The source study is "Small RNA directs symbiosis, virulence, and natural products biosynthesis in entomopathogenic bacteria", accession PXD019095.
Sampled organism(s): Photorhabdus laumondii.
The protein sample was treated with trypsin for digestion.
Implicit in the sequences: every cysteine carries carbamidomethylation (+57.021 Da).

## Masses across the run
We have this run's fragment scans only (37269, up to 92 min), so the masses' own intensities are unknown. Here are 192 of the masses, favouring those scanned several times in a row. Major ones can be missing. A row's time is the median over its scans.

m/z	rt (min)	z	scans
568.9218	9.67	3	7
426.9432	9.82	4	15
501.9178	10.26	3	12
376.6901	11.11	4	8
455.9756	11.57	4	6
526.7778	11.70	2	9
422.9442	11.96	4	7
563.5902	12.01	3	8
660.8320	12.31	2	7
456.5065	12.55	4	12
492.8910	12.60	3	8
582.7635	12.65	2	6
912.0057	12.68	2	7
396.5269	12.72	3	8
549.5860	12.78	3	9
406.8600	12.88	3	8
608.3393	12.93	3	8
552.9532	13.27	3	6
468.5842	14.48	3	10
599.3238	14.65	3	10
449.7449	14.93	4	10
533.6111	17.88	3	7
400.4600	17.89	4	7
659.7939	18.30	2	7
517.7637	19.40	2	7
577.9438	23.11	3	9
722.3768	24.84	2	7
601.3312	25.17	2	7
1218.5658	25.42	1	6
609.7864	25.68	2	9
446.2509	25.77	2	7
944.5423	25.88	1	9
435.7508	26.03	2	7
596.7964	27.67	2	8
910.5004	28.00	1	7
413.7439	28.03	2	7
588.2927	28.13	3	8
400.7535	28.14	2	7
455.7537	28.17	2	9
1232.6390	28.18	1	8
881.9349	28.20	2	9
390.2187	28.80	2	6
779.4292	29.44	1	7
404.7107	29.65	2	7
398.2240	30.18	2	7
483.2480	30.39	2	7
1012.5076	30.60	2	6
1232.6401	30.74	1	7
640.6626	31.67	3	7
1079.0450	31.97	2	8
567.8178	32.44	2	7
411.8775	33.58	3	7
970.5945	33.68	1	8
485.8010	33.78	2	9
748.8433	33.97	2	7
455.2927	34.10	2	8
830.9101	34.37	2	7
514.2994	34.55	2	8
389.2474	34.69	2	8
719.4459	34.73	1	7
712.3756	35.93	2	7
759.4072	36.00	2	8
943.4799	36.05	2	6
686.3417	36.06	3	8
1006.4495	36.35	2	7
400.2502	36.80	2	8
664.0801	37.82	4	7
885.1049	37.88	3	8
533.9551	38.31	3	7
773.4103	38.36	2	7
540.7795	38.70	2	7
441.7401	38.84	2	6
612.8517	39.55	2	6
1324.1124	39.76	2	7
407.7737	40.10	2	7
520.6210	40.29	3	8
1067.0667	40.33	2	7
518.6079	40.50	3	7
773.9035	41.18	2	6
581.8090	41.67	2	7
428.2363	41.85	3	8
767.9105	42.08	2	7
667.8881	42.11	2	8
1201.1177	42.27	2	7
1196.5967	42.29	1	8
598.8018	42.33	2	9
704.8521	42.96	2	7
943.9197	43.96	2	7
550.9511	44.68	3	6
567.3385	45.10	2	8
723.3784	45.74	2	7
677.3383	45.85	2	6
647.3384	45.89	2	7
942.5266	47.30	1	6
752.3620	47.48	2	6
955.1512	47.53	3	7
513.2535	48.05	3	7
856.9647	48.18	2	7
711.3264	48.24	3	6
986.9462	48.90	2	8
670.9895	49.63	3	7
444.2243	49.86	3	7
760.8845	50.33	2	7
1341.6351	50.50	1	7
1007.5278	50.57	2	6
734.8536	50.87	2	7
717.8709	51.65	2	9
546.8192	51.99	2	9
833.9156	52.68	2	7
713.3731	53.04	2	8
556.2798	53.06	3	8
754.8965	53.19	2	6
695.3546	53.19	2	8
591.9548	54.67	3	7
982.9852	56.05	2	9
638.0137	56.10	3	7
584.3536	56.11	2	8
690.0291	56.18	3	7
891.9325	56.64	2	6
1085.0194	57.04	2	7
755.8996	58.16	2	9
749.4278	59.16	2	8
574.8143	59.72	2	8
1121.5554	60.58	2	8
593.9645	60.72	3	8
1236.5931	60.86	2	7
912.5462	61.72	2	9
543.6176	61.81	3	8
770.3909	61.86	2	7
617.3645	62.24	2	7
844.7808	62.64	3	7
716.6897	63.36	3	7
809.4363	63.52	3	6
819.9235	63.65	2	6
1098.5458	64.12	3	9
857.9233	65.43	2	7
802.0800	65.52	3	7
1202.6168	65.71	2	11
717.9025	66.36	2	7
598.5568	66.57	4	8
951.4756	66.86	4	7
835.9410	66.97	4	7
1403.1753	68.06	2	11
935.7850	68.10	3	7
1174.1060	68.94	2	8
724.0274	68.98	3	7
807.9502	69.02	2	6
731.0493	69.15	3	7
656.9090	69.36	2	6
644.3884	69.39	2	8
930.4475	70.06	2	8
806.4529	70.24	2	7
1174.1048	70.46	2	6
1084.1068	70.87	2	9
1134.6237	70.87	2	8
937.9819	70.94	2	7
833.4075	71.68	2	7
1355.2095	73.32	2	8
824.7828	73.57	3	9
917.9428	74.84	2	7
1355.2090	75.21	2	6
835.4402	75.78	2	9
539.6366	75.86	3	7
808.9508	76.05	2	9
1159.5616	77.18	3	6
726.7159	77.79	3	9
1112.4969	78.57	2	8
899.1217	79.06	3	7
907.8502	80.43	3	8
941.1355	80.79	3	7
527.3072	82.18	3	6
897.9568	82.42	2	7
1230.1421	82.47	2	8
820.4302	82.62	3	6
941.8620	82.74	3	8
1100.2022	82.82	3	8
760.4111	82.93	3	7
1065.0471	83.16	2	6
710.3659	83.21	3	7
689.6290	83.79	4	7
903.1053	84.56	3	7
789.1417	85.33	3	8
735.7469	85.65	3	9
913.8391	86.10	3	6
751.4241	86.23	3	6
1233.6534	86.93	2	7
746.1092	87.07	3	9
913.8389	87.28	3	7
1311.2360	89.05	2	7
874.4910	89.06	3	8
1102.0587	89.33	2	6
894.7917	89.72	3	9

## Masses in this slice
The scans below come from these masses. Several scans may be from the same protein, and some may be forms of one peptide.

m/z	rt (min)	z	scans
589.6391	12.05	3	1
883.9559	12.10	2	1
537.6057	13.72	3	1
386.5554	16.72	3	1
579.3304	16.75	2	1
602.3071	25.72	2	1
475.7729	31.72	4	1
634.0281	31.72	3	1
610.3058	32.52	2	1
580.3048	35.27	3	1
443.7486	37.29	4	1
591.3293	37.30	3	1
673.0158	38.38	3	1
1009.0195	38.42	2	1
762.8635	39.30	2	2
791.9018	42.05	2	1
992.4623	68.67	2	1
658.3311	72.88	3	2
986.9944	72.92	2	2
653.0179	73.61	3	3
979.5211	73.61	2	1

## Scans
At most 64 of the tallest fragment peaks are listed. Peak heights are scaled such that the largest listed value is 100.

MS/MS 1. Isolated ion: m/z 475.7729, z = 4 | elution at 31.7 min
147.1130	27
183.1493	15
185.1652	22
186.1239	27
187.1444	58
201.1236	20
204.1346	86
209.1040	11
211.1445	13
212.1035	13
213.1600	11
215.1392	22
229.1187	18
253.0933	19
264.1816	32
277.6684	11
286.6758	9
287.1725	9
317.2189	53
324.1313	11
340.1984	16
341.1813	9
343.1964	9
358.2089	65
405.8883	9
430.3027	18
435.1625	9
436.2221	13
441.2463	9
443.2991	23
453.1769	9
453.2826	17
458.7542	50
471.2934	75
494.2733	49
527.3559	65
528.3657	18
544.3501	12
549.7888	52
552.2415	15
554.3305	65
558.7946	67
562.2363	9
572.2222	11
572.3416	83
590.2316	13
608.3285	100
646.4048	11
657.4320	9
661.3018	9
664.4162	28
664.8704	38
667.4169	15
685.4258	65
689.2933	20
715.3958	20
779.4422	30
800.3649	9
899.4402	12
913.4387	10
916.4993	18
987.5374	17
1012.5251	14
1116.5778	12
Matched peaks: y11^2 608.33, y2 204.13, b6 572.34, b5 471.29, y10^2 558.79, b6-H2O 554.33, b4 358.21, y5 527.36, b7 685.43, internal-IT-CO 187.14, y3 317.22, y10-H2O^2 549.79, y8^2 458.75, y9^2 494.27, y12^2 664.87, y5^2 264.18, y7 779.44, y6 664.42, b2 186.12, y1 147.11, a5 443.30, internal-LV-CO 185.17, internal-IT 215.14, internal-VE-CO 201.12, y13^2 715.40, internal-HD 253.09, y8 916.50, y5+i 528.37, y4 430.30, internal-VE 229.12, y9 987.54, b5-H2O 453.28, b4-H2O 340.20, b7-H2O 667.42, internal-PL-CO 183.15, internal-PL 211.14, y10 1116.58, a6 544.35, internal-AH 209.10, internal-AHD 324.13, b6-H2O^2 277.67, internal-LV 213.16, b6^2 286.68, a7 657.43, y11^3 405.89, b4-NH3 341.18, b3 287.17, internal-EAHD 453.18, internal-GTAI 343.20
Sequences that fit:
- KGTAITLVEAHDHPLLGK | 99%

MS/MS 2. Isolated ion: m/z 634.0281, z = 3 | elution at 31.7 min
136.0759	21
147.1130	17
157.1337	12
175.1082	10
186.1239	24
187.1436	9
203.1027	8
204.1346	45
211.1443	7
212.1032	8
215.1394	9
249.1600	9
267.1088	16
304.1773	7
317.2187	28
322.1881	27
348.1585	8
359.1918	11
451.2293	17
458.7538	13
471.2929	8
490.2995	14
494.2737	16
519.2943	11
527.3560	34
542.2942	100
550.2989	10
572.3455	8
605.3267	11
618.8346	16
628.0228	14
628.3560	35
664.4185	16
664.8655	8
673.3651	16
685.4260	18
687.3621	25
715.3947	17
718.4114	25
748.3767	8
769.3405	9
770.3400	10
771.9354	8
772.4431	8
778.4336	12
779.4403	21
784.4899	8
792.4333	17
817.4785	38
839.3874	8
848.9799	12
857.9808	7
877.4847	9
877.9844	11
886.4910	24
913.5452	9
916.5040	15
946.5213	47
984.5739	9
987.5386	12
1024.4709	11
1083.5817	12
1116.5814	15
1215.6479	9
Same neutral mass as scan 1, in a different charge state and at about the same time. The peaks in common include scan 1's y7, y8, y8^2, y9, y9^2, y10, y12^2 and y13^2.
Matched peaks: y2 204.13, prec-NH3^3 628.36, y5 527.36, y3 317.22, b13^2 687.36, b2 186.12, y17^2 886.49, y7 779.44, b7 685.43, y1 147.11, b15^2 792.43, y13^2 715.39, y6 664.42, y9^2 494.27, b12^2 618.83, y10 1116.58, y8 916.50, prec-H2O^3 628.02, y8^2 458.75, y9 987.54, b16^2 848.98, y17-NH3^2 877.98, internal-IT 215.14, b10 984.57, b9 913.55, b17^2 877.48, y11 1215.65, internal-IT-CO 187.14, b5 471.29, y12^2 664.87, b6 572.35, y14^2+i 772.44, y14^2 771.94, b8 784.49, y16^2 857.98, internal-PL 211.14
Sequences that fit:
- KGTAITLVEAHDHPLLGK | 99%
Apparently also in the isolation window: AIHEVLDTITR [z=2] - b3 322.19, b4 451.23, y4 490.30, b5 550.30, y5 605.33, y6 718.41, y7 817.48, y8 946.52, y9 1083.58

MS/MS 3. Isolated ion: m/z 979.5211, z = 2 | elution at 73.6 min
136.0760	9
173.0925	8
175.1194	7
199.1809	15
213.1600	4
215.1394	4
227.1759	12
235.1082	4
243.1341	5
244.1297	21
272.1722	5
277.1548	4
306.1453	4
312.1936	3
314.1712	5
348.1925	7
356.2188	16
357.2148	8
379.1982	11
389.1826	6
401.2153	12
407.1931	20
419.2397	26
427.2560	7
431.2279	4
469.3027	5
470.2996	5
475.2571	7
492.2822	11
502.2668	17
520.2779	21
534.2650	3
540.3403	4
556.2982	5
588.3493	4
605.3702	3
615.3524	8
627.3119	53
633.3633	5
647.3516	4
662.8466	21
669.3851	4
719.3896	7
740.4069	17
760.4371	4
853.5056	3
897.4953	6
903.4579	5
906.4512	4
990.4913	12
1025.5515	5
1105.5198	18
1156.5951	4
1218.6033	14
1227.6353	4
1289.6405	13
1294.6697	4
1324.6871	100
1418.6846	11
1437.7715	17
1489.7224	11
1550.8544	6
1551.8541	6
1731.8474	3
Matched peaks: y11 1324.69, y3 419.24, b5 520.28, b3 244.13, y11^2 662.85, b4 407.19, y12 1437.77, b5-H2O 502.27, internal-LL-CO 199.18, internal-LL 227.18, a4 379.20, a5 492.28, Y immonium 136.08, b2 173.09, b6-H2O 615.35, y1 175.12, y12^2 719.39, internal-AYL 348.19, b4-H2O 389.18, y7 897.50, y13+i 1551.85, y13 1550.85, y2 272.17, b6 633.36, y8 1025.55, internal-AY 235.11, y10 1227.64, y9 1156.60, internal-YL 277.15, internal-AAY 306.15, y5 647.35, y6 760.44, y4 534.27, a6 605.37
Sequences that fit:
- TAAYLLPAMQHLLDFPR at M+1 | 99%

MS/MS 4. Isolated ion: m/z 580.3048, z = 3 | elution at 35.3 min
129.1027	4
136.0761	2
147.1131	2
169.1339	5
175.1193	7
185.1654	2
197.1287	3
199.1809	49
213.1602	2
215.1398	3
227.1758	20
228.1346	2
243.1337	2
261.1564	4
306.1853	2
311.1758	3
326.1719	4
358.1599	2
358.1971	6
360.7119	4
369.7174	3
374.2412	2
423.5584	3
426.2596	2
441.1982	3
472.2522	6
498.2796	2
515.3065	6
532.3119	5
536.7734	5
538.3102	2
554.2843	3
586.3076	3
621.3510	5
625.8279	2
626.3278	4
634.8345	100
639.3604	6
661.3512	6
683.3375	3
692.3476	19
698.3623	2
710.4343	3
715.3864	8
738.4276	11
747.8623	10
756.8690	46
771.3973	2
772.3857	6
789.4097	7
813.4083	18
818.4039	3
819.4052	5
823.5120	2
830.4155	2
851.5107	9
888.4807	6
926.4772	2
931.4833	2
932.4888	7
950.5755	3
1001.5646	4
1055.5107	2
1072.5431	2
Matched peaks: y11^2 634.83, a2 199.18, y13^2 756.87, b2 227.18, y12^2 692.35, y14^2 813.41, y13-H2O^2 747.86, y6 715.39, y1 175.12, y6^2 358.20, y8^2 472.25, y4 515.31, y9^2 536.77, internal-PV-CO 169.13, internal-PVE 326.17, internal-PV 197.13, y10^2 586.31, internal-PVEID 554.28, internal-LE-CO 215.14, internal-EDPV 441.20, y12-H2O^2 683.34, internal-LE 243.13, internal-LED 358.16, y9-NH3 1055.51, y11-H2O^2 625.83, y4-NH3 498.28, y7 830.42, y9 1072.54, y6-NH3 698.36, y8-NH3 926.48
Sequences that fit:
- LLEDPVEIDAEPSRR | 99%
Apparently also in the isolation window: GRGPVATVLVQEGTLNK [z=3] - y1 147.11, y2 261.16, y3 374.24, y5 532.31, b6 538.31, b7 639.36, y6 661.35, b8 738.43, y7 789.41, b9 851.51, y8 888.48, b10 950.58, y9 1001.56

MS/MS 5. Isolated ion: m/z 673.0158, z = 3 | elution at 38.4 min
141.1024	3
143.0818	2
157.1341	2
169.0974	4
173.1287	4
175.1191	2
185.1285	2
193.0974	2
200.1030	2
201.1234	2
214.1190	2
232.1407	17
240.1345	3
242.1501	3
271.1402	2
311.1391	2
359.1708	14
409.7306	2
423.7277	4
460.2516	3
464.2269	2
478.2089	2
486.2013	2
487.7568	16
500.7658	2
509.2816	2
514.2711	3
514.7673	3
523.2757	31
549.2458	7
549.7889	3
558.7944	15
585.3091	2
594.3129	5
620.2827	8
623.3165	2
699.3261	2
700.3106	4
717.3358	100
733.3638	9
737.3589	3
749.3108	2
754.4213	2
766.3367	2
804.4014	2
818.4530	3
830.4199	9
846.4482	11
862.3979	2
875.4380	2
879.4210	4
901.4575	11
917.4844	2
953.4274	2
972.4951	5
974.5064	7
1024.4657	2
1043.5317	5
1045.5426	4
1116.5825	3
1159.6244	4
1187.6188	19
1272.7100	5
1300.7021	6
Matched peaks: y7 717.34, b10^2 523.28, b12 1187.62, y2 232.14, b9^2 487.76, b11^2 558.79, y7^2 359.17, y9 901.46, b8 846.45, y8 830.42, b7 733.36, y6 620.28, y5 549.25, b9 974.51, b13 1300.70, a13 1272.71, y10 972.50, b12^2 594.31, y11 1043.53, a12 1159.62, b10 1045.54, internal-PA 169.10, b8^2 423.73, y7-NH3 700.31, internal-IQ 242.15, b11 1116.58, internal-PAA 240.13, b11-H2O^2 549.79, b10-NH3^2 514.77, b10-H2O^2 514.27, a8 818.45, internal-PA-CO 141.10, y1 175.12, y4 478.21, internal-PAAMD 486.20, internal-QA 200.10, b12-H2O^2 585.31, a2 193.10, internal-AI-CO 157.13, b4 464.23, internal-AA 143.08, internal-AAA 214.12, y7-H2O 699.33, internal-QAA 271.14, internal-AI 185.13
Sequences that fit:
- GYSRPTAIQAAAIPAAMDGR | 99%

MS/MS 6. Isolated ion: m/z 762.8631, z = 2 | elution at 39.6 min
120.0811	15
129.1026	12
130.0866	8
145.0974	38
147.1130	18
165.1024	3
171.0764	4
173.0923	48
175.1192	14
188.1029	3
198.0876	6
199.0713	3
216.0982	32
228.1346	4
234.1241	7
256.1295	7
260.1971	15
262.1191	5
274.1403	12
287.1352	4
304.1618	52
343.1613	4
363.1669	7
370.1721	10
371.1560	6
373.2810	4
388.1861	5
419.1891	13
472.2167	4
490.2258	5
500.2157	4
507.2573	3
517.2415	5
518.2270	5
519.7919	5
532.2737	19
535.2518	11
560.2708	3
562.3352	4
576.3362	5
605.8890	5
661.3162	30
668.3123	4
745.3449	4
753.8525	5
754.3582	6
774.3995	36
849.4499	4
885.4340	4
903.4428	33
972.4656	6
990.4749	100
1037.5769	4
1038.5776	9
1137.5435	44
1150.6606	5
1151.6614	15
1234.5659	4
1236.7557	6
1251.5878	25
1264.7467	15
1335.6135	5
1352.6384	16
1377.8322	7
Matched peaks: y8 990.47, y2 304.16, b2 173.09, y9 1137.54, a2 145.10, y6 774.40, y7 903.44, internal-TN 216.10, y5 661.32, y10 1251.59, y4 532.27, y11 1352.64, F immonium 120.08, y1 175.12, y3 419.19, b3 274.14, b5 535.25, b4-H2O 370.17, b3-H2O 256.13, internal-NF-CO 234.12, internal-TNF 363.17, internal-TN-H2O 198.09, prec-H2O^2+i 754.36, b4-NH3 371.16, y8-H2O 972.47, b4 388.19, b5-NH3 518.23, internal-NF 262.12, y11-NH3 1335.61, b5-H2O 517.24, prec-H2O^2 753.85, y7-H2O 885.43, y2-NH3 287.14, y10-NH3 1234.57, y11-NH3^2 668.31, internal-TN-CO 188.10, a5 507.26, y9-H2O^2 560.27
Sequences that fit:
- TATNFSELELDER | 99%

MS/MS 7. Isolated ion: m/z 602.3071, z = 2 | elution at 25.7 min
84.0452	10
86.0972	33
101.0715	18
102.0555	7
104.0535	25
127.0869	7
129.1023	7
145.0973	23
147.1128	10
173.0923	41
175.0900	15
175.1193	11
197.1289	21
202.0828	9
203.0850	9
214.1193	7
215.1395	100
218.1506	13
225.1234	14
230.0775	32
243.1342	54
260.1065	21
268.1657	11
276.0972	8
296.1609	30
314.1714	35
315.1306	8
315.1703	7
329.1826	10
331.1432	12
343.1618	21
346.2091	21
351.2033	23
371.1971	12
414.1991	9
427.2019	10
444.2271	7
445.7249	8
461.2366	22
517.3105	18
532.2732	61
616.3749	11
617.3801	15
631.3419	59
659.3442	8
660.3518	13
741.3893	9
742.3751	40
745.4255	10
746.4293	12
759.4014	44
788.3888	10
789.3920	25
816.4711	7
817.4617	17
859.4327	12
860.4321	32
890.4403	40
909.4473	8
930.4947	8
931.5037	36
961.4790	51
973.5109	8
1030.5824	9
Matched peaks: a2 215.14, y5 532.27, y6 631.34, b2 243.13, y9 961.48, y7 759.40, y7-NH3 742.38, y8 890.44, b3 314.17, L/I immonium 86.10, b3-H2O 296.16, M immonium 104.05, y4 461.24, y3 346.21, internal-MQ 260.11, Q immonium 101.07, internal-AM-CO 175.09, b2-H2O 225.12, y2 218.15, internal-AMQ 331.14, y7-H2O^2 371.20, E-H2O immonium 84.05, y1 147.11, b4-H2O 427.20, y3-NH3 329.18, internal-AM 203.09, y7-H2O 741.39, internal-QVAD 414.20, internal-ADQ 315.13, y8^2 445.72, a1 102.06, internal-LAMQ 444.23, y1-H2O 129.10, b3+i 315.17
Sequences that fit:
- ELAMQVADQAK | 99%

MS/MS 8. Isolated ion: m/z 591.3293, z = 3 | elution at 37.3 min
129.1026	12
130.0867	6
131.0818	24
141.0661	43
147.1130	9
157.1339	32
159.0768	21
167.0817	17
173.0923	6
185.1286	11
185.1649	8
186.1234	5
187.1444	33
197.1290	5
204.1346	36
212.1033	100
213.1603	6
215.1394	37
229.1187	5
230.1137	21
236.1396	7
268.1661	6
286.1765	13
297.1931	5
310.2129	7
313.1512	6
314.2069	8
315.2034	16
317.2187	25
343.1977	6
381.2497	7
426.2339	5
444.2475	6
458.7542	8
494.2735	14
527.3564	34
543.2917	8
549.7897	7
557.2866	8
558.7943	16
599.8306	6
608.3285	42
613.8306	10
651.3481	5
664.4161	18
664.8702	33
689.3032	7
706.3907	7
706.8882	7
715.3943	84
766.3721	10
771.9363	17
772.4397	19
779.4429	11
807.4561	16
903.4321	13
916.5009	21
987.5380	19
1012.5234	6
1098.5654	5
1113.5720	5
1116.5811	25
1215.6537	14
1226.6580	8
Against scan 2, the neutral mass is about 128.10 Da lighter. Shared peaks include scan 2's y8^2, y9, y9^2, y10, y11, y12^2, y13^2 and y14^2. Moved by the same mass: that scan's b5 to 343.20 (b4 here), b6 to 444.25 (b5 here).
Matched peaks: b3-H2O 212.10, y13^2 715.39, b2-H2O 141.07, y11^2 608.33, internal-IT 215.14, y2 204.13, y5 527.36, internal-IT-CO 187.14, y12^2 664.87, internal-AI-CO 157.13, y3 317.22, y10 1116.58, a2 131.08, b2 159.08, b3 230.11, y8 916.50, y9 987.54, y14^2+i 772.44, y6 664.42, y14^2 771.94, y10^2 558.79, a4 315.20, y15^2 807.46, y9^2 494.27, y11 1215.65, internal-TAI 286.18, y1-H2O 129.10, y7 779.44, internal-AI 185.13, y1 147.11, internal-TLV 314.21, y8^2 458.75, internal-LV-CO 185.16, y13-NH3^2 706.89, y13-H2O^2 706.39, internal-PLLG 381.25, y10-H2O^2 549.79, internal-LV 213.16, internal-TAI-H2O 268.17, b5 444.25, y1-NH3 130.09, b4 343.20, internal-TA 173.09, internal-VE 229.12, b5-H2O 426.23, y2-H2O 186.12, internal-IT-H2O 197.13, y10-H2O 1098.57
Sequences that fit:
- GTAITLVEAHDHPLLGK | 99%

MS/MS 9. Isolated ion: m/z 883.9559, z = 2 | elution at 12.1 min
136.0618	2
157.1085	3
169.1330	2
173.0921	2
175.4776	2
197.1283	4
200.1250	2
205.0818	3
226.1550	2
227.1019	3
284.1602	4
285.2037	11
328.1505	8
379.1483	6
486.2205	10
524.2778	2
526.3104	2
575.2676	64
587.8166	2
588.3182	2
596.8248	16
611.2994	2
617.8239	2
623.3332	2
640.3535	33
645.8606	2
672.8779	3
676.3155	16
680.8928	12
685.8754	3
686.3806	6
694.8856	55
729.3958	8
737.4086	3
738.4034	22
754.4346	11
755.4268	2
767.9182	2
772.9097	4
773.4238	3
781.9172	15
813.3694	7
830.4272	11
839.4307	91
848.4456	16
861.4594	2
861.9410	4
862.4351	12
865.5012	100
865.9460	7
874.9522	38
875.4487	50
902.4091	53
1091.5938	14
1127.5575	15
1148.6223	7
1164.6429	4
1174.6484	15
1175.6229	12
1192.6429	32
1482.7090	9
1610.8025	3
Matched peaks: b8 865.50, b16^2 839.43, y6 575.27, b13^2 694.89, y9 902.41, prec-NH3^2 875.45, prec-H2O^2 874.95, b6 640.35, b11 1192.64, b14^2 738.40, b11^2 596.82, y7 676.32, b15^2 781.92, y11 1127.56, b10 1091.59, b11-NH3 1175.62, b16-H2O^2 830.43, b2 285.20, internal-PVSSD 486.22, y15 1482.71, internal-PET 328.15, b14-H2O^2 729.40, y4 379.15, internal-PV 197.13, a11 1164.64, b15-H2O^2 772.91, internal-PVS 284.16, y2 205.08, b7 737.41, y16 1610.80, b13-H2O^2 685.88, b15-H2O^2+i 773.42, internal-PE 227.10, internal-PETPV 524.28, internal-PETPVS 611.30, b5 526.31, internal-PV-CO 169.13, internal-KP 226.16, b11-NH3^2 588.32, b11-H2O^2 587.82
Sequences that fit:
- RKPSGNPKPETPVSSDA | 99%

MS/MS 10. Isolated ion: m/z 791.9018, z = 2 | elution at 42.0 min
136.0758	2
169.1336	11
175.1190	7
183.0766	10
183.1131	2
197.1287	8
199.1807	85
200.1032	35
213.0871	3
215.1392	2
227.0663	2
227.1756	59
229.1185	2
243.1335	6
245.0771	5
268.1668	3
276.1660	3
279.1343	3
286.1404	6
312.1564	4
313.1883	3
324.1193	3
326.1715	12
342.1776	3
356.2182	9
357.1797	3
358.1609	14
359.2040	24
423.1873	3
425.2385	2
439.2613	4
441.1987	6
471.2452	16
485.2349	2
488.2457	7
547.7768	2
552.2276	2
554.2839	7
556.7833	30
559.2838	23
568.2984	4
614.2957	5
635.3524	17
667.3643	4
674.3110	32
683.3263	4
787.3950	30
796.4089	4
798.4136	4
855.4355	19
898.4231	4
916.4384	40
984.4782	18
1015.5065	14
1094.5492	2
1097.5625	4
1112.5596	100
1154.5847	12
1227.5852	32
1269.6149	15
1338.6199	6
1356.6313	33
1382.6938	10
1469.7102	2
Against scan 4, this peptide measures about 156.10 Da lighter. The peaks in common include that scan's b2 and y1. Moved by the same mass, divided by the ion's charge: that scan's y4 to 359.20 (y3 here), y6 to 559.28 (y5 here), y7 to 674.31 (y6 here), y9 to 916.44 (y8 here), y11^2 to 556.78 (y10^2 here).
Matched peaks: y10 1112.56, a2 199.18, b2 227.18, y8 916.44, y12 1356.63, y11 1227.59, y6 674.31, y7 787.40, y10^2 556.78, y3 359.20, y5 559.28, b4 471.25, internal-LED 358.16, y9 1015.51, internal-PVE 326.17, internal-PV-CO 169.13, b3 356.22, internal-PV 197.13, internal-PVEID 554.28, y4 488.25, y1 175.12, internal-LE 243.13, y12-H2O 1338.62, internal-EDPV 441.20, y11^2 614.30, internal-ED 245.08, b6 667.36, b7 796.41, internal-DPV 312.16, internal-PVEI 439.26, b5 568.30, y8-H2O 898.42, y3-NH3 342.18, internal-DP 213.09, internal-LE-CO 215.14, internal-VE 229.12, y13 1469.71, y10-H2O^2 547.78, internal-ED-H2O 227.07, y10-H2O 1094.55
Sequences that fit:
- LLEDPVEIDAEPSR | 99%
Apparently also in the isolation window: AQIDGLEGYPVYTR [z=2] - b2 200.10, y2 276.17, b3 313.19, b5 485.23, y5 635.35, y6 798.41, y7 855.44, y8 984.48, y9 1097.56, y10 1154.58, y11 1269.61, y12 1382.69

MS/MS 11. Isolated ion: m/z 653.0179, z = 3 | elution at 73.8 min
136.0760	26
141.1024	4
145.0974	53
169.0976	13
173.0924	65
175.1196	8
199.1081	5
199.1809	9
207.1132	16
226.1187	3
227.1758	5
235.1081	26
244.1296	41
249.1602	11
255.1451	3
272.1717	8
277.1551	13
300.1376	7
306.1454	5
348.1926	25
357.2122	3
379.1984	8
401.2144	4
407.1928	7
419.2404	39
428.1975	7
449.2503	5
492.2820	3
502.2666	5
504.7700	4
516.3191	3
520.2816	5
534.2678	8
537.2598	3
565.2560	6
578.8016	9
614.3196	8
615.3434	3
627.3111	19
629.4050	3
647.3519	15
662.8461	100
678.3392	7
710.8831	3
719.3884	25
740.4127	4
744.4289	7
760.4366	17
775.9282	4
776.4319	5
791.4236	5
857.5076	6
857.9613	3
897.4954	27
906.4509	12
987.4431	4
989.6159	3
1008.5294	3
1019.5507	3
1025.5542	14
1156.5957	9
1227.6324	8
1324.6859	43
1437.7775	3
Matched peaks: y11^2 662.85, b2 173.09, a2 145.10, y11 1324.69, b3 244.13, y3 419.24, y7 897.50, Y immonium 136.08, internal-AY 235.11, internal-AYL 348.19, y12^2 719.39, y6 760.44, internal-AY-CO 207.11, y5 647.35, y8 1025.55, internal-PA 169.10, internal-YL 277.16, internal-YL-CO 249.16, internal-LL-CO 199.18, y9 1156.60, y9^2 578.80, a4 379.20, y10 1227.63, y2 272.17, y4 534.27, y1 175.12, y10^2 614.32, internal-PAMQ 428.20, internal-PAMQHL 678.34, b4 407.19, internal-PAM 300.14, internal-PAMQH 565.26, b5-H2O 502.27, internal-AAY 306.15, b5 520.28, y7^2 449.25, internal-LL 227.18, y13^2+i 776.43, y13^2 775.93, internal-PA-CO 141.10, y8-NH3^2 504.77, y2-NH3 255.15, b3-H2O 226.12, y8-NH3 1008.53, y12 1437.78, a5 492.28
Sequences that fit:
- TAAYLLPAMQHLLDFPR | 99%

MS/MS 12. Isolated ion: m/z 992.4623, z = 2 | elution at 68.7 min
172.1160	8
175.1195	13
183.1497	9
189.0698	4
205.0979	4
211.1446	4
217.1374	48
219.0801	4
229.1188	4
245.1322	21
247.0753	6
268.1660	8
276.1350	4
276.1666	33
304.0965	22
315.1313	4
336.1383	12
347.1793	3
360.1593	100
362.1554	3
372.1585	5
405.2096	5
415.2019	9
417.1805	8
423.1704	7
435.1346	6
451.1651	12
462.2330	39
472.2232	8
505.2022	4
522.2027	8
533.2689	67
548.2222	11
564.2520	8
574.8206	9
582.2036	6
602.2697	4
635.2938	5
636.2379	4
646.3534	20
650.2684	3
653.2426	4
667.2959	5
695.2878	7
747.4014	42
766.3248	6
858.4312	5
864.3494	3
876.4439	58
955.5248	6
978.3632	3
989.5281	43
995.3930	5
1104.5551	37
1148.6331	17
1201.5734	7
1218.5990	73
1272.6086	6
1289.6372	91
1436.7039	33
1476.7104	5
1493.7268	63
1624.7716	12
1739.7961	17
Matched peaks: b3 360.16, y12 1289.64, y11 1218.60, y5 533.27, y14 1493.73, y8 876.44, a2 217.14, y9 989.53, y7 747.40, y4 462.23, y10 1104.56, y2 276.17, y13 1436.70, internal-DMG 304.10, b2 245.13, y6 646.35, y16 1739.80, y1 175.12, internal-MGF 336.14, y15 1624.77, internal-DMGF 451.17, b5 548.22, internal-LDMG 417.18, b6 695.29, y11-NH3 1201.57, internal-DM 247.08, y12-NH3 1272.61, b7 766.32, a6 667.30, y8-H2O 858.43, y3 405.21, b9 995.39, y14-NH3 1476.71, internal-DM-CO 219.08, internal-MG 189.07, internal-LD 229.12, internal-GFA 276.14, internal-GF 205.10, b9-NH3 978.36
Sequences that fit:
- MLDMGFANDIETIAGETR | 99%

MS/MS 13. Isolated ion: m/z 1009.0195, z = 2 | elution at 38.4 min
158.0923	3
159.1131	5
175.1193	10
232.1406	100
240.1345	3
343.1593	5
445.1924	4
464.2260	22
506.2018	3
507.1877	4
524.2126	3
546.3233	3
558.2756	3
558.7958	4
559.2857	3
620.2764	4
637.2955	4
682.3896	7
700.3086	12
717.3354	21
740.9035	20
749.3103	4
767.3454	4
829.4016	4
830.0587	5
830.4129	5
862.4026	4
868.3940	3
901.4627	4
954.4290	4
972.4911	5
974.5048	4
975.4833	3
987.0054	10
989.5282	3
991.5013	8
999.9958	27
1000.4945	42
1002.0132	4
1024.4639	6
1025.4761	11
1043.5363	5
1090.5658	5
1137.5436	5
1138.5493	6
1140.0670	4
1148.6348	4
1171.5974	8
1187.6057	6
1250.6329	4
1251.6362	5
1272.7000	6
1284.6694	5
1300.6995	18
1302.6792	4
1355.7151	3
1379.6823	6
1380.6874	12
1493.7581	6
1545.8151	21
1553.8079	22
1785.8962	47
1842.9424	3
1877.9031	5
Same neutral mass as scan 5, at another charge and at about the same time. Shared peaks include scan 5's y1, y2, y6, y7, y8, y9, y10 and y11.
Matched peaks: y2 232.14, b18 1785.90, prec-NH3^2 1000.49, prec-H2O^2 1000.00, y16 1553.81, b4 464.23, y7 717.34, b13 1300.70, y7-NH3 700.31, y1 175.12, y12 1171.60, a13 1272.70, b12 1187.61, y11 1043.54, y13 1284.67, y10 972.49, y8 830.41, b9 974.50, y9 901.46, b11^2 558.80, y6 620.28, internal-PAA 240.13, y1-NH3 158.09, b19 1842.94, y14 1355.72
Sequences that fit:
- GYSRPTAIQAAAIPAAMDGR | 99%

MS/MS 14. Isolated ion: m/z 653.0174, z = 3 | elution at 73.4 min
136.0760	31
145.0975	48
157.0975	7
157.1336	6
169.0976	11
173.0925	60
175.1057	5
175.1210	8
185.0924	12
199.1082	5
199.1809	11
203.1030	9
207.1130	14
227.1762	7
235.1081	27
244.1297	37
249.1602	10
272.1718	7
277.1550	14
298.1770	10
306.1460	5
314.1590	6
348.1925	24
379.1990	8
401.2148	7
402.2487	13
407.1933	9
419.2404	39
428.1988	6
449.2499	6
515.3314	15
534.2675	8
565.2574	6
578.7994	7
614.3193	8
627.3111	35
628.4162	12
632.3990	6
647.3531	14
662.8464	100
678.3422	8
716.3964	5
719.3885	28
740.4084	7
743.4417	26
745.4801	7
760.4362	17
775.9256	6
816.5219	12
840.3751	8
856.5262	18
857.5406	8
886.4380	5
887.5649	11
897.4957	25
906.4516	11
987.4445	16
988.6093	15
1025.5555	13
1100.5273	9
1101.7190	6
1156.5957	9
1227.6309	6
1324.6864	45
The same precursor as scan 11 and at about the same time. Recurring here: scan 11's y9, y9^2, y10, y10^2, y11, y11^2, y12^2 and y13^2.
Matched peaks: y11^2 662.85, b2 173.09, a2 145.10, y11 1324.69, y3 419.24, b3 244.13, Y immonium 136.08, y12^2 719.39, internal-AY 235.11, y7 897.50, internal-AYL 348.19, y6 760.44, y5 647.35, internal-YL 277.16, internal-AY-CO 207.11, y8 1025.56, internal-PA 169.10, internal-LL-CO 199.18, internal-YL-CO 249.16, b4 407.19, y9 1156.60, y4 534.27, y1 175.12, a4 379.20, internal-PAMQHL 678.34, y10^2 614.32, internal-LL 227.18, y9^2 578.80, y2 272.17, y10 1227.63, internal-PAMQ 428.20, y13^2 775.93, y7^2 449.25, internal-PAMQH 565.26, internal-AAY 306.15
Sequences that fit:
- TAAYLLPAMQHLLDFPR | 99%
Apparently also in the isolation window: SPPKGEEDFLLDLLINR [z=3] - b2 185.09, y3 402.25, y4 515.33, y5 628.42, y6 743.44, b8 840.38, y7 856.53, b9 987.44, b10 1100.53

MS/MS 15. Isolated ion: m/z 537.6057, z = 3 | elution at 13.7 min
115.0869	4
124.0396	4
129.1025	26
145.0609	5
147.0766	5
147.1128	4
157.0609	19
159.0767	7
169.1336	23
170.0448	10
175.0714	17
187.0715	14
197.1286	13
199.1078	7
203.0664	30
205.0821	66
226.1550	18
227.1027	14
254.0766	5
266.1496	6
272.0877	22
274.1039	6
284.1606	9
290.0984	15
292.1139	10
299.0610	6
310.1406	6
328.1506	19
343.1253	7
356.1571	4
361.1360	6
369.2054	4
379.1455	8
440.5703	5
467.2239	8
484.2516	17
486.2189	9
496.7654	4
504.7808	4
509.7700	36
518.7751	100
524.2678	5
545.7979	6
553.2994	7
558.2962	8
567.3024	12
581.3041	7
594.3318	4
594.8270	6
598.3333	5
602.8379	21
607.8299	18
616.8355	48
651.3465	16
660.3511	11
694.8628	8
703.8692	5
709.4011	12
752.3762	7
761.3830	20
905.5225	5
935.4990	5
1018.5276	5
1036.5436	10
Relative to scan 9, this peptide measures about 156.10 Da lighter. The peaks in common include that scan's y2 and y4. Shifted by that mass: scan 9's b6 to 484.25 (b5 here), b7 to 581.30 (b6 here), b8 to 709.40 (b7 here), b10 to 935.50 (b9 here), b11 to 1036.54 (b10 here).
Matched peaks: b10^2 518.78, y2 205.08, b12^2 616.84, b10-H2O^2 509.77, internal-SD 203.07, internal-PV-CO 169.13, internal-SSD-H2O 272.09, b15^2 761.38, internal-SS-H2O 157.06, internal-PET 328.15, b2 226.16, b12-H2O^2 607.83, internal-SS 175.07, b5 484.25, b13-H2O^2 651.35, internal-SSD 290.10, internal-PE 227.10, y2-H2O 187.07, internal-PV 197.13, b11^2 567.30, b7 709.40, b13^2 660.35, b10 1036.54, y3 292.11, internal-PVSSD 486.22, internal-PVS 284.16, b14-H2O^2 694.86, b11-H2O^2 558.30, y4 379.15, b5-NH3 467.22, b6 581.30, internal-PKPET 553.30, internal-TP 199.11, b15-H2O^2 752.38, y3-H2O 274.10, y4-H2O 361.14, internal-PVS-H2O 266.15, internal-PET-H2O 310.14, b14^2 703.87, b9 935.50, internal-PETPV 524.27, b10-H2O 1018.53, internal-SG 145.06, internal-SS-CO 147.08, internal-PSGN 356.16
Sequences that fit:
- KPSGNPKPETPVSSDA | 99%

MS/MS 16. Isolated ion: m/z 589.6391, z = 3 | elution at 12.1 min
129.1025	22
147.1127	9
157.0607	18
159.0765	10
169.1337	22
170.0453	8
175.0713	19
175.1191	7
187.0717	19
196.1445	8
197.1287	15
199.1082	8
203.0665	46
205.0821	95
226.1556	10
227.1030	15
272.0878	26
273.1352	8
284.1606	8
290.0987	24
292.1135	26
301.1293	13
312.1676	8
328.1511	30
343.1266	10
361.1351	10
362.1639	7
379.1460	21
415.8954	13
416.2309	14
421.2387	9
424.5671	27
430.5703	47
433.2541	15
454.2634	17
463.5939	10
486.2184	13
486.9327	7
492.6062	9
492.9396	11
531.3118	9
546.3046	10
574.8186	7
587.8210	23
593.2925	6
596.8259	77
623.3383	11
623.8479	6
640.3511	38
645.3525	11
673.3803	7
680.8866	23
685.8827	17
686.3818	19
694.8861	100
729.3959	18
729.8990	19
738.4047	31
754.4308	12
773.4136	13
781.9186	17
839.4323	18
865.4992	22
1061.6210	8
Same neutral mass as scan 9, in a different charge state and at about the same time. Shared peaks include scan 9's b8, b11^2, b13^2, b14^2, b15^2, b16^2, y2 and y4.
Matched peaks: b13^2 694.89, y2 205.08, b11^2 596.83, internal-SD 203.07, b6 640.35, b14^2 738.40, internal-PET 328.15, internal-SSD-H2O 272.09, y3 292.11, internal-SSD 290.10, b11-H2O^2 587.82, internal-PV-CO 169.13, b8 865.50, y4 379.15, b13-H2O^2+i 686.38, b14-H2O^2+i 729.90, internal-SS 175.07, y2-H2O 187.07, internal-SS-H2O 157.06, b14-H2O^2 729.40, b16^2 839.43, b15^2 781.92, b13-H2O^2 685.88, internal-PE 227.10, b8^2 433.25, internal-PV 197.13, internal-PVSSD 486.22, b12^2 645.35, internal-KP 226.16, y4-H2O 361.14, b10^2 546.30, internal-TP 199.11, b6-NH3^2 312.17, internal-PVS 284.16
Sequences that fit:
- RKPSGNPKPETPVSSDA | 99%

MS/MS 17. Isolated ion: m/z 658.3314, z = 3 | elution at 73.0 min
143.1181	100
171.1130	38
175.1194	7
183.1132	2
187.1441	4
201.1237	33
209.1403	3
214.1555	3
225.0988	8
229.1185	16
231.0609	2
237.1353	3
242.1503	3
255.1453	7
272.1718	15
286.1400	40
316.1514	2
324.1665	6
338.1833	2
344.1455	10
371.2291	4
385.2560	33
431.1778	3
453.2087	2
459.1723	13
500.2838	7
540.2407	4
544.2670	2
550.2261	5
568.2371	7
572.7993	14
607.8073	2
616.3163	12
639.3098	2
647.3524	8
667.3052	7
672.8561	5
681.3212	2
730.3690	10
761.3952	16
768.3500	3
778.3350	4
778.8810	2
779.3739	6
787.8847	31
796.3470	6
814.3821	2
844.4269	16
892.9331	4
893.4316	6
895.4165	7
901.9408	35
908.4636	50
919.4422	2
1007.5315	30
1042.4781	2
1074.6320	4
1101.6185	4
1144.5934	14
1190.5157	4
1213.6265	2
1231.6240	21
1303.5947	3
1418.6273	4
Matched peaks: a2 143.12, y7 908.46, b3 286.14, b2 171.11, y15^2 901.94, internal-IS 201.12, y3 385.26, y13^2 787.88, y8 1007.53, y10 1231.62, y6 761.40, y14^2 844.43, internal-LD 229.12, y2 272.17, y9^2 572.80, y9 1144.59, internal-DIDD 459.17, y10^2 616.32, y12^2 730.37, internal-DID 344.15, y5 647.35, internal-SH 225.10, y4 500.28, y1 175.12, y2-NH3 255.15, y13-NH3^2 779.37, y15-NH3^2 893.43, internal-SHV 324.17, y11^2 672.86, y15-H2O^2 892.93, internal-HV 237.14, internal-HV-CO 209.14, internal-DDIS 431.18, y13-H2O^2 778.88, internal-DISH 453.21, internal-DD 231.06, internal-DIS 316.15, internal-IS-H2O 183.11, internal-ISH 338.18, y10-NH3^2 607.81
Sequences that fit:
- GLDIDDISHVFNFDLPR | 99%

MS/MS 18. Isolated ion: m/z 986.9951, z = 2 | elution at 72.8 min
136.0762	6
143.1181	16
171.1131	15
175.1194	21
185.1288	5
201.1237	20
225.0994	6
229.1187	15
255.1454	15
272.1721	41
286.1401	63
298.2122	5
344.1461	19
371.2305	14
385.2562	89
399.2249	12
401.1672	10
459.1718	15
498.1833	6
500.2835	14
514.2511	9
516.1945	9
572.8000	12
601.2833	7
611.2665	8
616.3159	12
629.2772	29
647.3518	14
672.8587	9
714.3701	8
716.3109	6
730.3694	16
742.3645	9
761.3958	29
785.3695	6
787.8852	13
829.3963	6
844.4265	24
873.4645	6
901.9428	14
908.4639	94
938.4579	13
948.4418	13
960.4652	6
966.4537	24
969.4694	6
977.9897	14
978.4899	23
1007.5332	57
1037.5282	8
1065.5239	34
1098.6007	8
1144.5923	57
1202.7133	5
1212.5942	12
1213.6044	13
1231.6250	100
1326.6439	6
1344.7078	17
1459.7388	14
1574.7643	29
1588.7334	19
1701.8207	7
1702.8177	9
Same neutral mass as scan 17, in a different charge state and at about the same time. The peaks in common include that scan's y9^2, y10, y10^2, y11^2, y12^2, y13^2, y14^2 and y15^2.
Matched peaks: y10 1231.63, y7 908.46, y3 385.26, b3 286.14, y8 1007.53, y9 1144.59, y2 272.17, b10 1065.52, y6 761.40, y13 1574.76, b6 629.28, b9 966.45, y14^2 844.43, prec-NH3^2 978.49, y1 175.12, internal-IS 201.12, b14 1588.73, internal-DID 344.15, y11 1344.71, a2 143.12, y12^2 730.37, internal-LD 229.12, b2 171.11, y2-NH3 255.15, internal-DIDD 459.17, y12 1459.74, y15^2 901.94, y5 647.35, a4 371.23, prec-H2O^2 977.99, y4 500.28, a9 938.46, b9-H2O 948.44, y13^2 787.89, y10-H2O 1213.60, y10^2 616.32, y9^2 572.80, b4 399.22, b11 1212.59, y11^2 672.86, b7 742.36, b15+i 1702.82, b5 514.25, b6-H2O 611.27, a10 1037.53, a7 714.37, a6 601.28, b15 1701.82, b8 829.40, b12 1326.64, internal-SH 225.10
Sequences that fit:
- GLDIDDISHVFNFDLPR | 99%

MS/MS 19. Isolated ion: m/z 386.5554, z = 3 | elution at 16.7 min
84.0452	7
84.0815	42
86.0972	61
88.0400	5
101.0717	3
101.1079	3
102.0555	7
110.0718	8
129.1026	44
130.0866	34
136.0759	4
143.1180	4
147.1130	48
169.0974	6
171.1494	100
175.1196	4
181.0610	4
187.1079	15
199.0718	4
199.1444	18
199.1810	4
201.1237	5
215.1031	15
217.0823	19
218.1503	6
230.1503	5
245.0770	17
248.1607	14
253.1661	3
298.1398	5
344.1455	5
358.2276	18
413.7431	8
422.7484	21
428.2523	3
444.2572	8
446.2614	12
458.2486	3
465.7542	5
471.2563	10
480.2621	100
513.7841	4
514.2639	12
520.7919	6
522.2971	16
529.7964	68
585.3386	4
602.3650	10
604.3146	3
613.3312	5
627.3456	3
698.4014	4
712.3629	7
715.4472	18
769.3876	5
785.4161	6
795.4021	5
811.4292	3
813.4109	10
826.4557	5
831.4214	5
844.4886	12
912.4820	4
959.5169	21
Matched peaks: a2 171.15, y8^2 480.26, y9^2 529.80, L/I immonium 86.10, y1 147.11, y1-H2O 129.10, K-NH3 immonium 84.08, y1-NH3 130.09, y7^2 422.75, y8 959.52, internal-DE-CO 217.08, y6 715.45, b2 199.14, y6^2 358.23, internal-DE 245.08, internal-VD-CO 187.11, internal-VD 215.10, y2 248.16, internal-DELR 514.26, y4 446.26, y7 844.49, y5 602.37, y8-H2O^2 471.26, y7-H2O^2 413.74, E-H2O immonium 84.05, E immonium 102.06, y9-H2O^2 520.79, D immonium 88.04, y2-H2O 230.15, internal-VDE 344.15, y5-NH3 585.34, K immonium 101.11, y4-H2O 428.25
Sequences that fit:
- VVDELRPTTK | 99%

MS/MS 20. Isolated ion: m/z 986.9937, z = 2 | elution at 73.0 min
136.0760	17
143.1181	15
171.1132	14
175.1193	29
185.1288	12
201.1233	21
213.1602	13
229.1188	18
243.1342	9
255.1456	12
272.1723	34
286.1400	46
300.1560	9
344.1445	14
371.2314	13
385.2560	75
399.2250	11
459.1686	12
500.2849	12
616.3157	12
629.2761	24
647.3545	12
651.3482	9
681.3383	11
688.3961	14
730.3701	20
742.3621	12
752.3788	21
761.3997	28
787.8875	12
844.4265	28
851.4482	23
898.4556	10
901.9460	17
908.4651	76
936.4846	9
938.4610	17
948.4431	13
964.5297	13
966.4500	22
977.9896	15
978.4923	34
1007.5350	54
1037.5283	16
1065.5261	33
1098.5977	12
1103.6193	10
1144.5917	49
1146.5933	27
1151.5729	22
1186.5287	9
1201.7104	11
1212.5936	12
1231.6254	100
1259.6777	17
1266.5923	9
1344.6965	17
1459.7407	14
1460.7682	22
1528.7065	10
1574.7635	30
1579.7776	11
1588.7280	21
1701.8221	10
Same neutral mass as scan 17, at another charge and at about the same time. Shared peaks include that scan's y8, y9, y10, y10^2, y12^2, y13^2, y14^2 and y15^2.
Matched peaks: y10 1231.63, y7 908.47, y3 385.26, y8 1007.54, y9 1144.59, b3 286.14, y2 272.17, prec-NH3^2 978.49, b10 1065.53, y13 1574.76, y1 175.12, y6 761.40, y14^2 844.43, b6 629.28, y12+i 1460.77, b9 966.45, b14 1588.73, internal-IS 201.12, y12^2 730.37, internal-LD 229.12, y15^2 901.95, y11 1344.70, a9 938.46, a10 1037.53, prec-H2O^2 977.99, a2 143.12, internal-DID 344.14, b2 171.11, y12 1459.74, b9-H2O 948.44, a4 371.23, y10^2 616.32, y2-NH3 255.15, b11 1212.59, internal-DIDD 459.17, y13^2 787.89, b7 742.36, y5 647.35, y4 500.28, b4 399.23, b15 1701.82
Sequences that fit:
- GLDIDDISHVFNFDLPR | 99%

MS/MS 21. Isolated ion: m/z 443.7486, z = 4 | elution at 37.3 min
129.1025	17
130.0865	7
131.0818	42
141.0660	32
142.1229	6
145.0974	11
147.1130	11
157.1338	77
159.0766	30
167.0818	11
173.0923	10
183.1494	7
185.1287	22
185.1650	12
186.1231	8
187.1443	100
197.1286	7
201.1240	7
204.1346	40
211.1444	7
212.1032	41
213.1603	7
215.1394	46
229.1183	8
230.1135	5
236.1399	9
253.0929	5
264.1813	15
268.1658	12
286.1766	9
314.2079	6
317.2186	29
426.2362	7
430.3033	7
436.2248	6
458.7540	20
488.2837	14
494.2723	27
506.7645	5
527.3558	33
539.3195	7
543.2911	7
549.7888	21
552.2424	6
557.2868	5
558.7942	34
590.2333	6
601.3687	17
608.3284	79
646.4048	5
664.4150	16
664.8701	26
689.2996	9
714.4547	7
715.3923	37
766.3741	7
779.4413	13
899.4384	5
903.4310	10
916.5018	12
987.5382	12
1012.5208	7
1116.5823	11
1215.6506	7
The same neutral mass as scan 8, at another charge and at about the same time. Shared peaks include that scan's y9, y9^2, y10, y10^2, y11, y11^2, y12^2 and y13^2.
Matched peaks: internal-IT-CO 187.14, y11^2 608.33, internal-AI-CO 157.13, internal-IT 215.14, a2 131.08, b3-H2O 212.10, y2 204.13, y13^2 715.39, y10^2 558.79, y5 527.36, b2-H2O 141.07, b2 159.08, y3 317.22, y9^2 494.27, y12^2 664.87, internal-AI 185.13, y10-H2O^2 549.79, y8^2 458.75, y1-H2O 129.10, y6 664.42, y5^2 264.18, y7 779.44, y8 916.50, y9 987.54, internal-LV-CO 185.17, y1 147.11, y10 1116.58, internal-VE 229.12, y2-H2O 186.12, internal-LV 213.16, y4 430.30, internal-VE-CO 201.12, internal-IT-H2O 197.13, y1-NH3 130.09, y11 1215.65, b5-H2O 426.24, internal-PL 211.14, internal-PL-CO 183.15, b6-H2O 539.32, internal-TLV 314.21, internal-HD 253.09, b3 230.11
Sequences that fit:
- GTAITLVEAHDHPLLGK | 99%
Apparently also in the isolation window: ATILAEIR [z=2] - b2 173.09, b3 286.18, y4 488.28, y5 601.37, y6 714.45

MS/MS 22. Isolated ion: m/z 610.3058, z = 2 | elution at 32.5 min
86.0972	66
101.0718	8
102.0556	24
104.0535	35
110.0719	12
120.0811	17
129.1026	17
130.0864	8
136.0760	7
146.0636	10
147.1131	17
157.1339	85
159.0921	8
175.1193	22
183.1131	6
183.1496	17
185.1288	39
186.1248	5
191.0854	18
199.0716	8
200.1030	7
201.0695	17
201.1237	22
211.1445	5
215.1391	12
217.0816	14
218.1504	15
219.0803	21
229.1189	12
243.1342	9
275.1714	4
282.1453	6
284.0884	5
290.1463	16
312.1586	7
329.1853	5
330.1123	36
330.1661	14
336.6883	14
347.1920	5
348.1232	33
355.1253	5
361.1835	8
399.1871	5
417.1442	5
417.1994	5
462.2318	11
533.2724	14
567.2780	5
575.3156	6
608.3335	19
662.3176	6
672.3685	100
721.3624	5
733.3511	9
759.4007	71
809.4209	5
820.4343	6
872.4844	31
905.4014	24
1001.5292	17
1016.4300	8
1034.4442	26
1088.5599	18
Relative to scan 7, the neutral mass is about 16.00 Da heavier. Shared peaks include that scan's b2, y1 and y2.
Matched peaks: b7 759.40, L/I immonium 86.10, M immonium 104.05, a1 102.06, y2-NH3 201.12, y1-H2O 129.10, y1 147.11, y2 218.15, a2 215.14, b2 243.13, Q immonium 101.07, y1-NH3 130.09, y3-NH3 329.19
Sequences that fit:
- ELAM(ox)QVADQAK | 90%

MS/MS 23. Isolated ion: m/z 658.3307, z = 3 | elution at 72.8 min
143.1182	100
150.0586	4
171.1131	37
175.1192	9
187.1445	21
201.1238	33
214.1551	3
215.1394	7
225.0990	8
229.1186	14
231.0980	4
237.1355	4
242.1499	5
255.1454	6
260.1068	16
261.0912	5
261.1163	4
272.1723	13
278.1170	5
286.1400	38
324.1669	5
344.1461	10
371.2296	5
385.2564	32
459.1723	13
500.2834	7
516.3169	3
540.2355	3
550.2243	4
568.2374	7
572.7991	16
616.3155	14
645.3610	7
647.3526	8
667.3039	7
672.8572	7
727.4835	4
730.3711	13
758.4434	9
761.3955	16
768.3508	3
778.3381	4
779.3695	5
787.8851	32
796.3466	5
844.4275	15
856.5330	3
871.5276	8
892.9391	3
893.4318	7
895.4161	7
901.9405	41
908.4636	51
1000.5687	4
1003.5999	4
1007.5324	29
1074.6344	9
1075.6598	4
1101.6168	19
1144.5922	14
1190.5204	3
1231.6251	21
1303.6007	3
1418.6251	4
Same precursor as scan 17 and at about the same time. Recurring here: scan 17's y9^2, y10, y10^2, y11^2, y12^2, y13^2, y14^2 and y15^2.
Matched peaks: a2 143.12, y7 908.46, y15^2 901.94, b3 286.14, b2 171.11, internal-IS 201.12, y3 385.26, y13^2 787.89, y8 1007.53, y10 1231.63, y9^2 572.80, y6 761.40, y14^2 844.43, internal-LD 229.12, y9 1144.59, y10^2 616.32, y12^2 730.37, internal-DIDD 459.17, y2 272.17, internal-DID 344.15, y1 175.12, internal-SH 225.10, y5 647.35, y11^2 672.86, y4 500.28, y15-NH3^2 893.43, y2-NH3 255.15, internal-SHV 324.17, y13-NH3^2 779.37, internal-HV 237.14, y15-H2O^2 892.94
Sequences that fit:
- GLDIDDISHVFNFDLPR | 99%
Apparently also in the isolation window: TITELLEVLER [z=2] - b2 215.14, y4 516.32, y5 645.36, y6 758.44, y7 871.53, y8 1000.57, y9 1101.62

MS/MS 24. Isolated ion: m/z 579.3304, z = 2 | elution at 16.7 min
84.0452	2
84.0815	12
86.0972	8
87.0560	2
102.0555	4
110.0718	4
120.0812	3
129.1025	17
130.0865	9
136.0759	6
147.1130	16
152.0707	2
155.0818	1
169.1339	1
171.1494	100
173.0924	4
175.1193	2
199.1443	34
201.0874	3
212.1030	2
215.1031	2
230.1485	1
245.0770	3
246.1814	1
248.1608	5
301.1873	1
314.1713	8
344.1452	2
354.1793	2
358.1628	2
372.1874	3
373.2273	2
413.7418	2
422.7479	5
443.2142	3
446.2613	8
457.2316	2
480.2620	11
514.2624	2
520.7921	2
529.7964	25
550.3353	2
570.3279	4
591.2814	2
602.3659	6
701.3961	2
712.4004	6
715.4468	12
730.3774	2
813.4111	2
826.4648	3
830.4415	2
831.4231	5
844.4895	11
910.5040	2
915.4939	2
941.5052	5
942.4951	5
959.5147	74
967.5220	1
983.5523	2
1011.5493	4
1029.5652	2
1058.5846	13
Same neutral mass as scan 19, at another charge and at about the same time. Shared peaks include that scan's y4, y5, y6, y7, y7^2, y8, y8^2 and y9^2.
Matched peaks: a2 171.15, y8 959.51, b2 199.14, y9^2 529.80, y1-H2O 129.10, y1 147.11, y9 1058.58, y6 715.45, K-NH3 immonium 84.08, y8^2 480.26, y7 844.49, y1-NH3 130.09, b3 314.17, L/I immonium 86.10, y4 446.26, b6 712.40, y5 602.37, y7^2 422.75, y8-NH3 942.50, y8-H2O 941.51, y2 248.16, prec-H2O^2 570.33, b9 1011.55, E immonium 102.06, b4 443.21, internal-DE 245.08, b8 910.50, y9-H2O^2 520.79, internal-DELR 514.26, internal-VD 215.10, E-H2O immonium 84.05, internal-VDEL 457.23, internal-VDE 344.15, internal-DEL 358.16, y7-H2O^2 413.74, a9 983.55, y2-H2O 230.15
Sequences that fit:
- VVDELRPTTK | 99%

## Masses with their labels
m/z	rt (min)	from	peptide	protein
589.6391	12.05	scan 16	RKPSGNPKPETPVSSDA	srmB
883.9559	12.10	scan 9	RKPSGNPKPETPVSSDA	srmB
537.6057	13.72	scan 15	KPSGNPKPETPVSSDA	srmB
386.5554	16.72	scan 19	VVDELRPTTK	srmB
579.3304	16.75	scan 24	VVDELRPTTK	srmB
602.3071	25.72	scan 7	ELAMQVADQAK	srmB
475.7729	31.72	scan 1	KGTAITLVEAHDHPLLGK	srmB
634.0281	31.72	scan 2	KGTAITLVEAHDHPLLGK	srmB
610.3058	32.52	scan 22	ELAM(ox)QVADQAK	srmB
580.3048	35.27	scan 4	LLEDPVEIDAEPSRR	srmB
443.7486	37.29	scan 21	GTAITLVEAHDHPLLGK	srmB
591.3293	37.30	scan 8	GTAITLVEAHDHPLLGK	srmB
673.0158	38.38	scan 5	GYSRPTAIQAAAIPAAMDGR	srmB
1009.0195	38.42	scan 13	GYSRPTAIQAAAIPAAMDGR	srmB
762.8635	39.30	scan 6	TATNFSELELDER	srmB
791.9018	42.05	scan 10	LLEDPVEIDAEPSR	srmB
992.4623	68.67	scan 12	MLDMGFANDIETIAGETR	srmB
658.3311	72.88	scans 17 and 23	GLDIDDISHVFNFDLPR	srmB
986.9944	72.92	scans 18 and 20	GLDIDDISHVFNFDLPR	srmB
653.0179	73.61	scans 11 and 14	TAAYLLPAMQHLLDFPR	srmB
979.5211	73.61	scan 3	TAAYLLPAMQHLLDFPR at M+1	srmB

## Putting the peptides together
- Scans 1, 2, 3, 4, 5, 6, 7, 8, 9, 10, 11, 12, 13, 14, 15, 16, 17, 18, 19, 20, 21, 22, 23 and 24: 13 peptides of ATP-dependent RNA helicase SrmB (srmB, A0A6L9JNU2). These scans cover residues 2-14, 23-42, 55-71, 87-97, 162-179, 203-217, 311-327, 345-362, 375-384 and 429-445 of its 445 residues.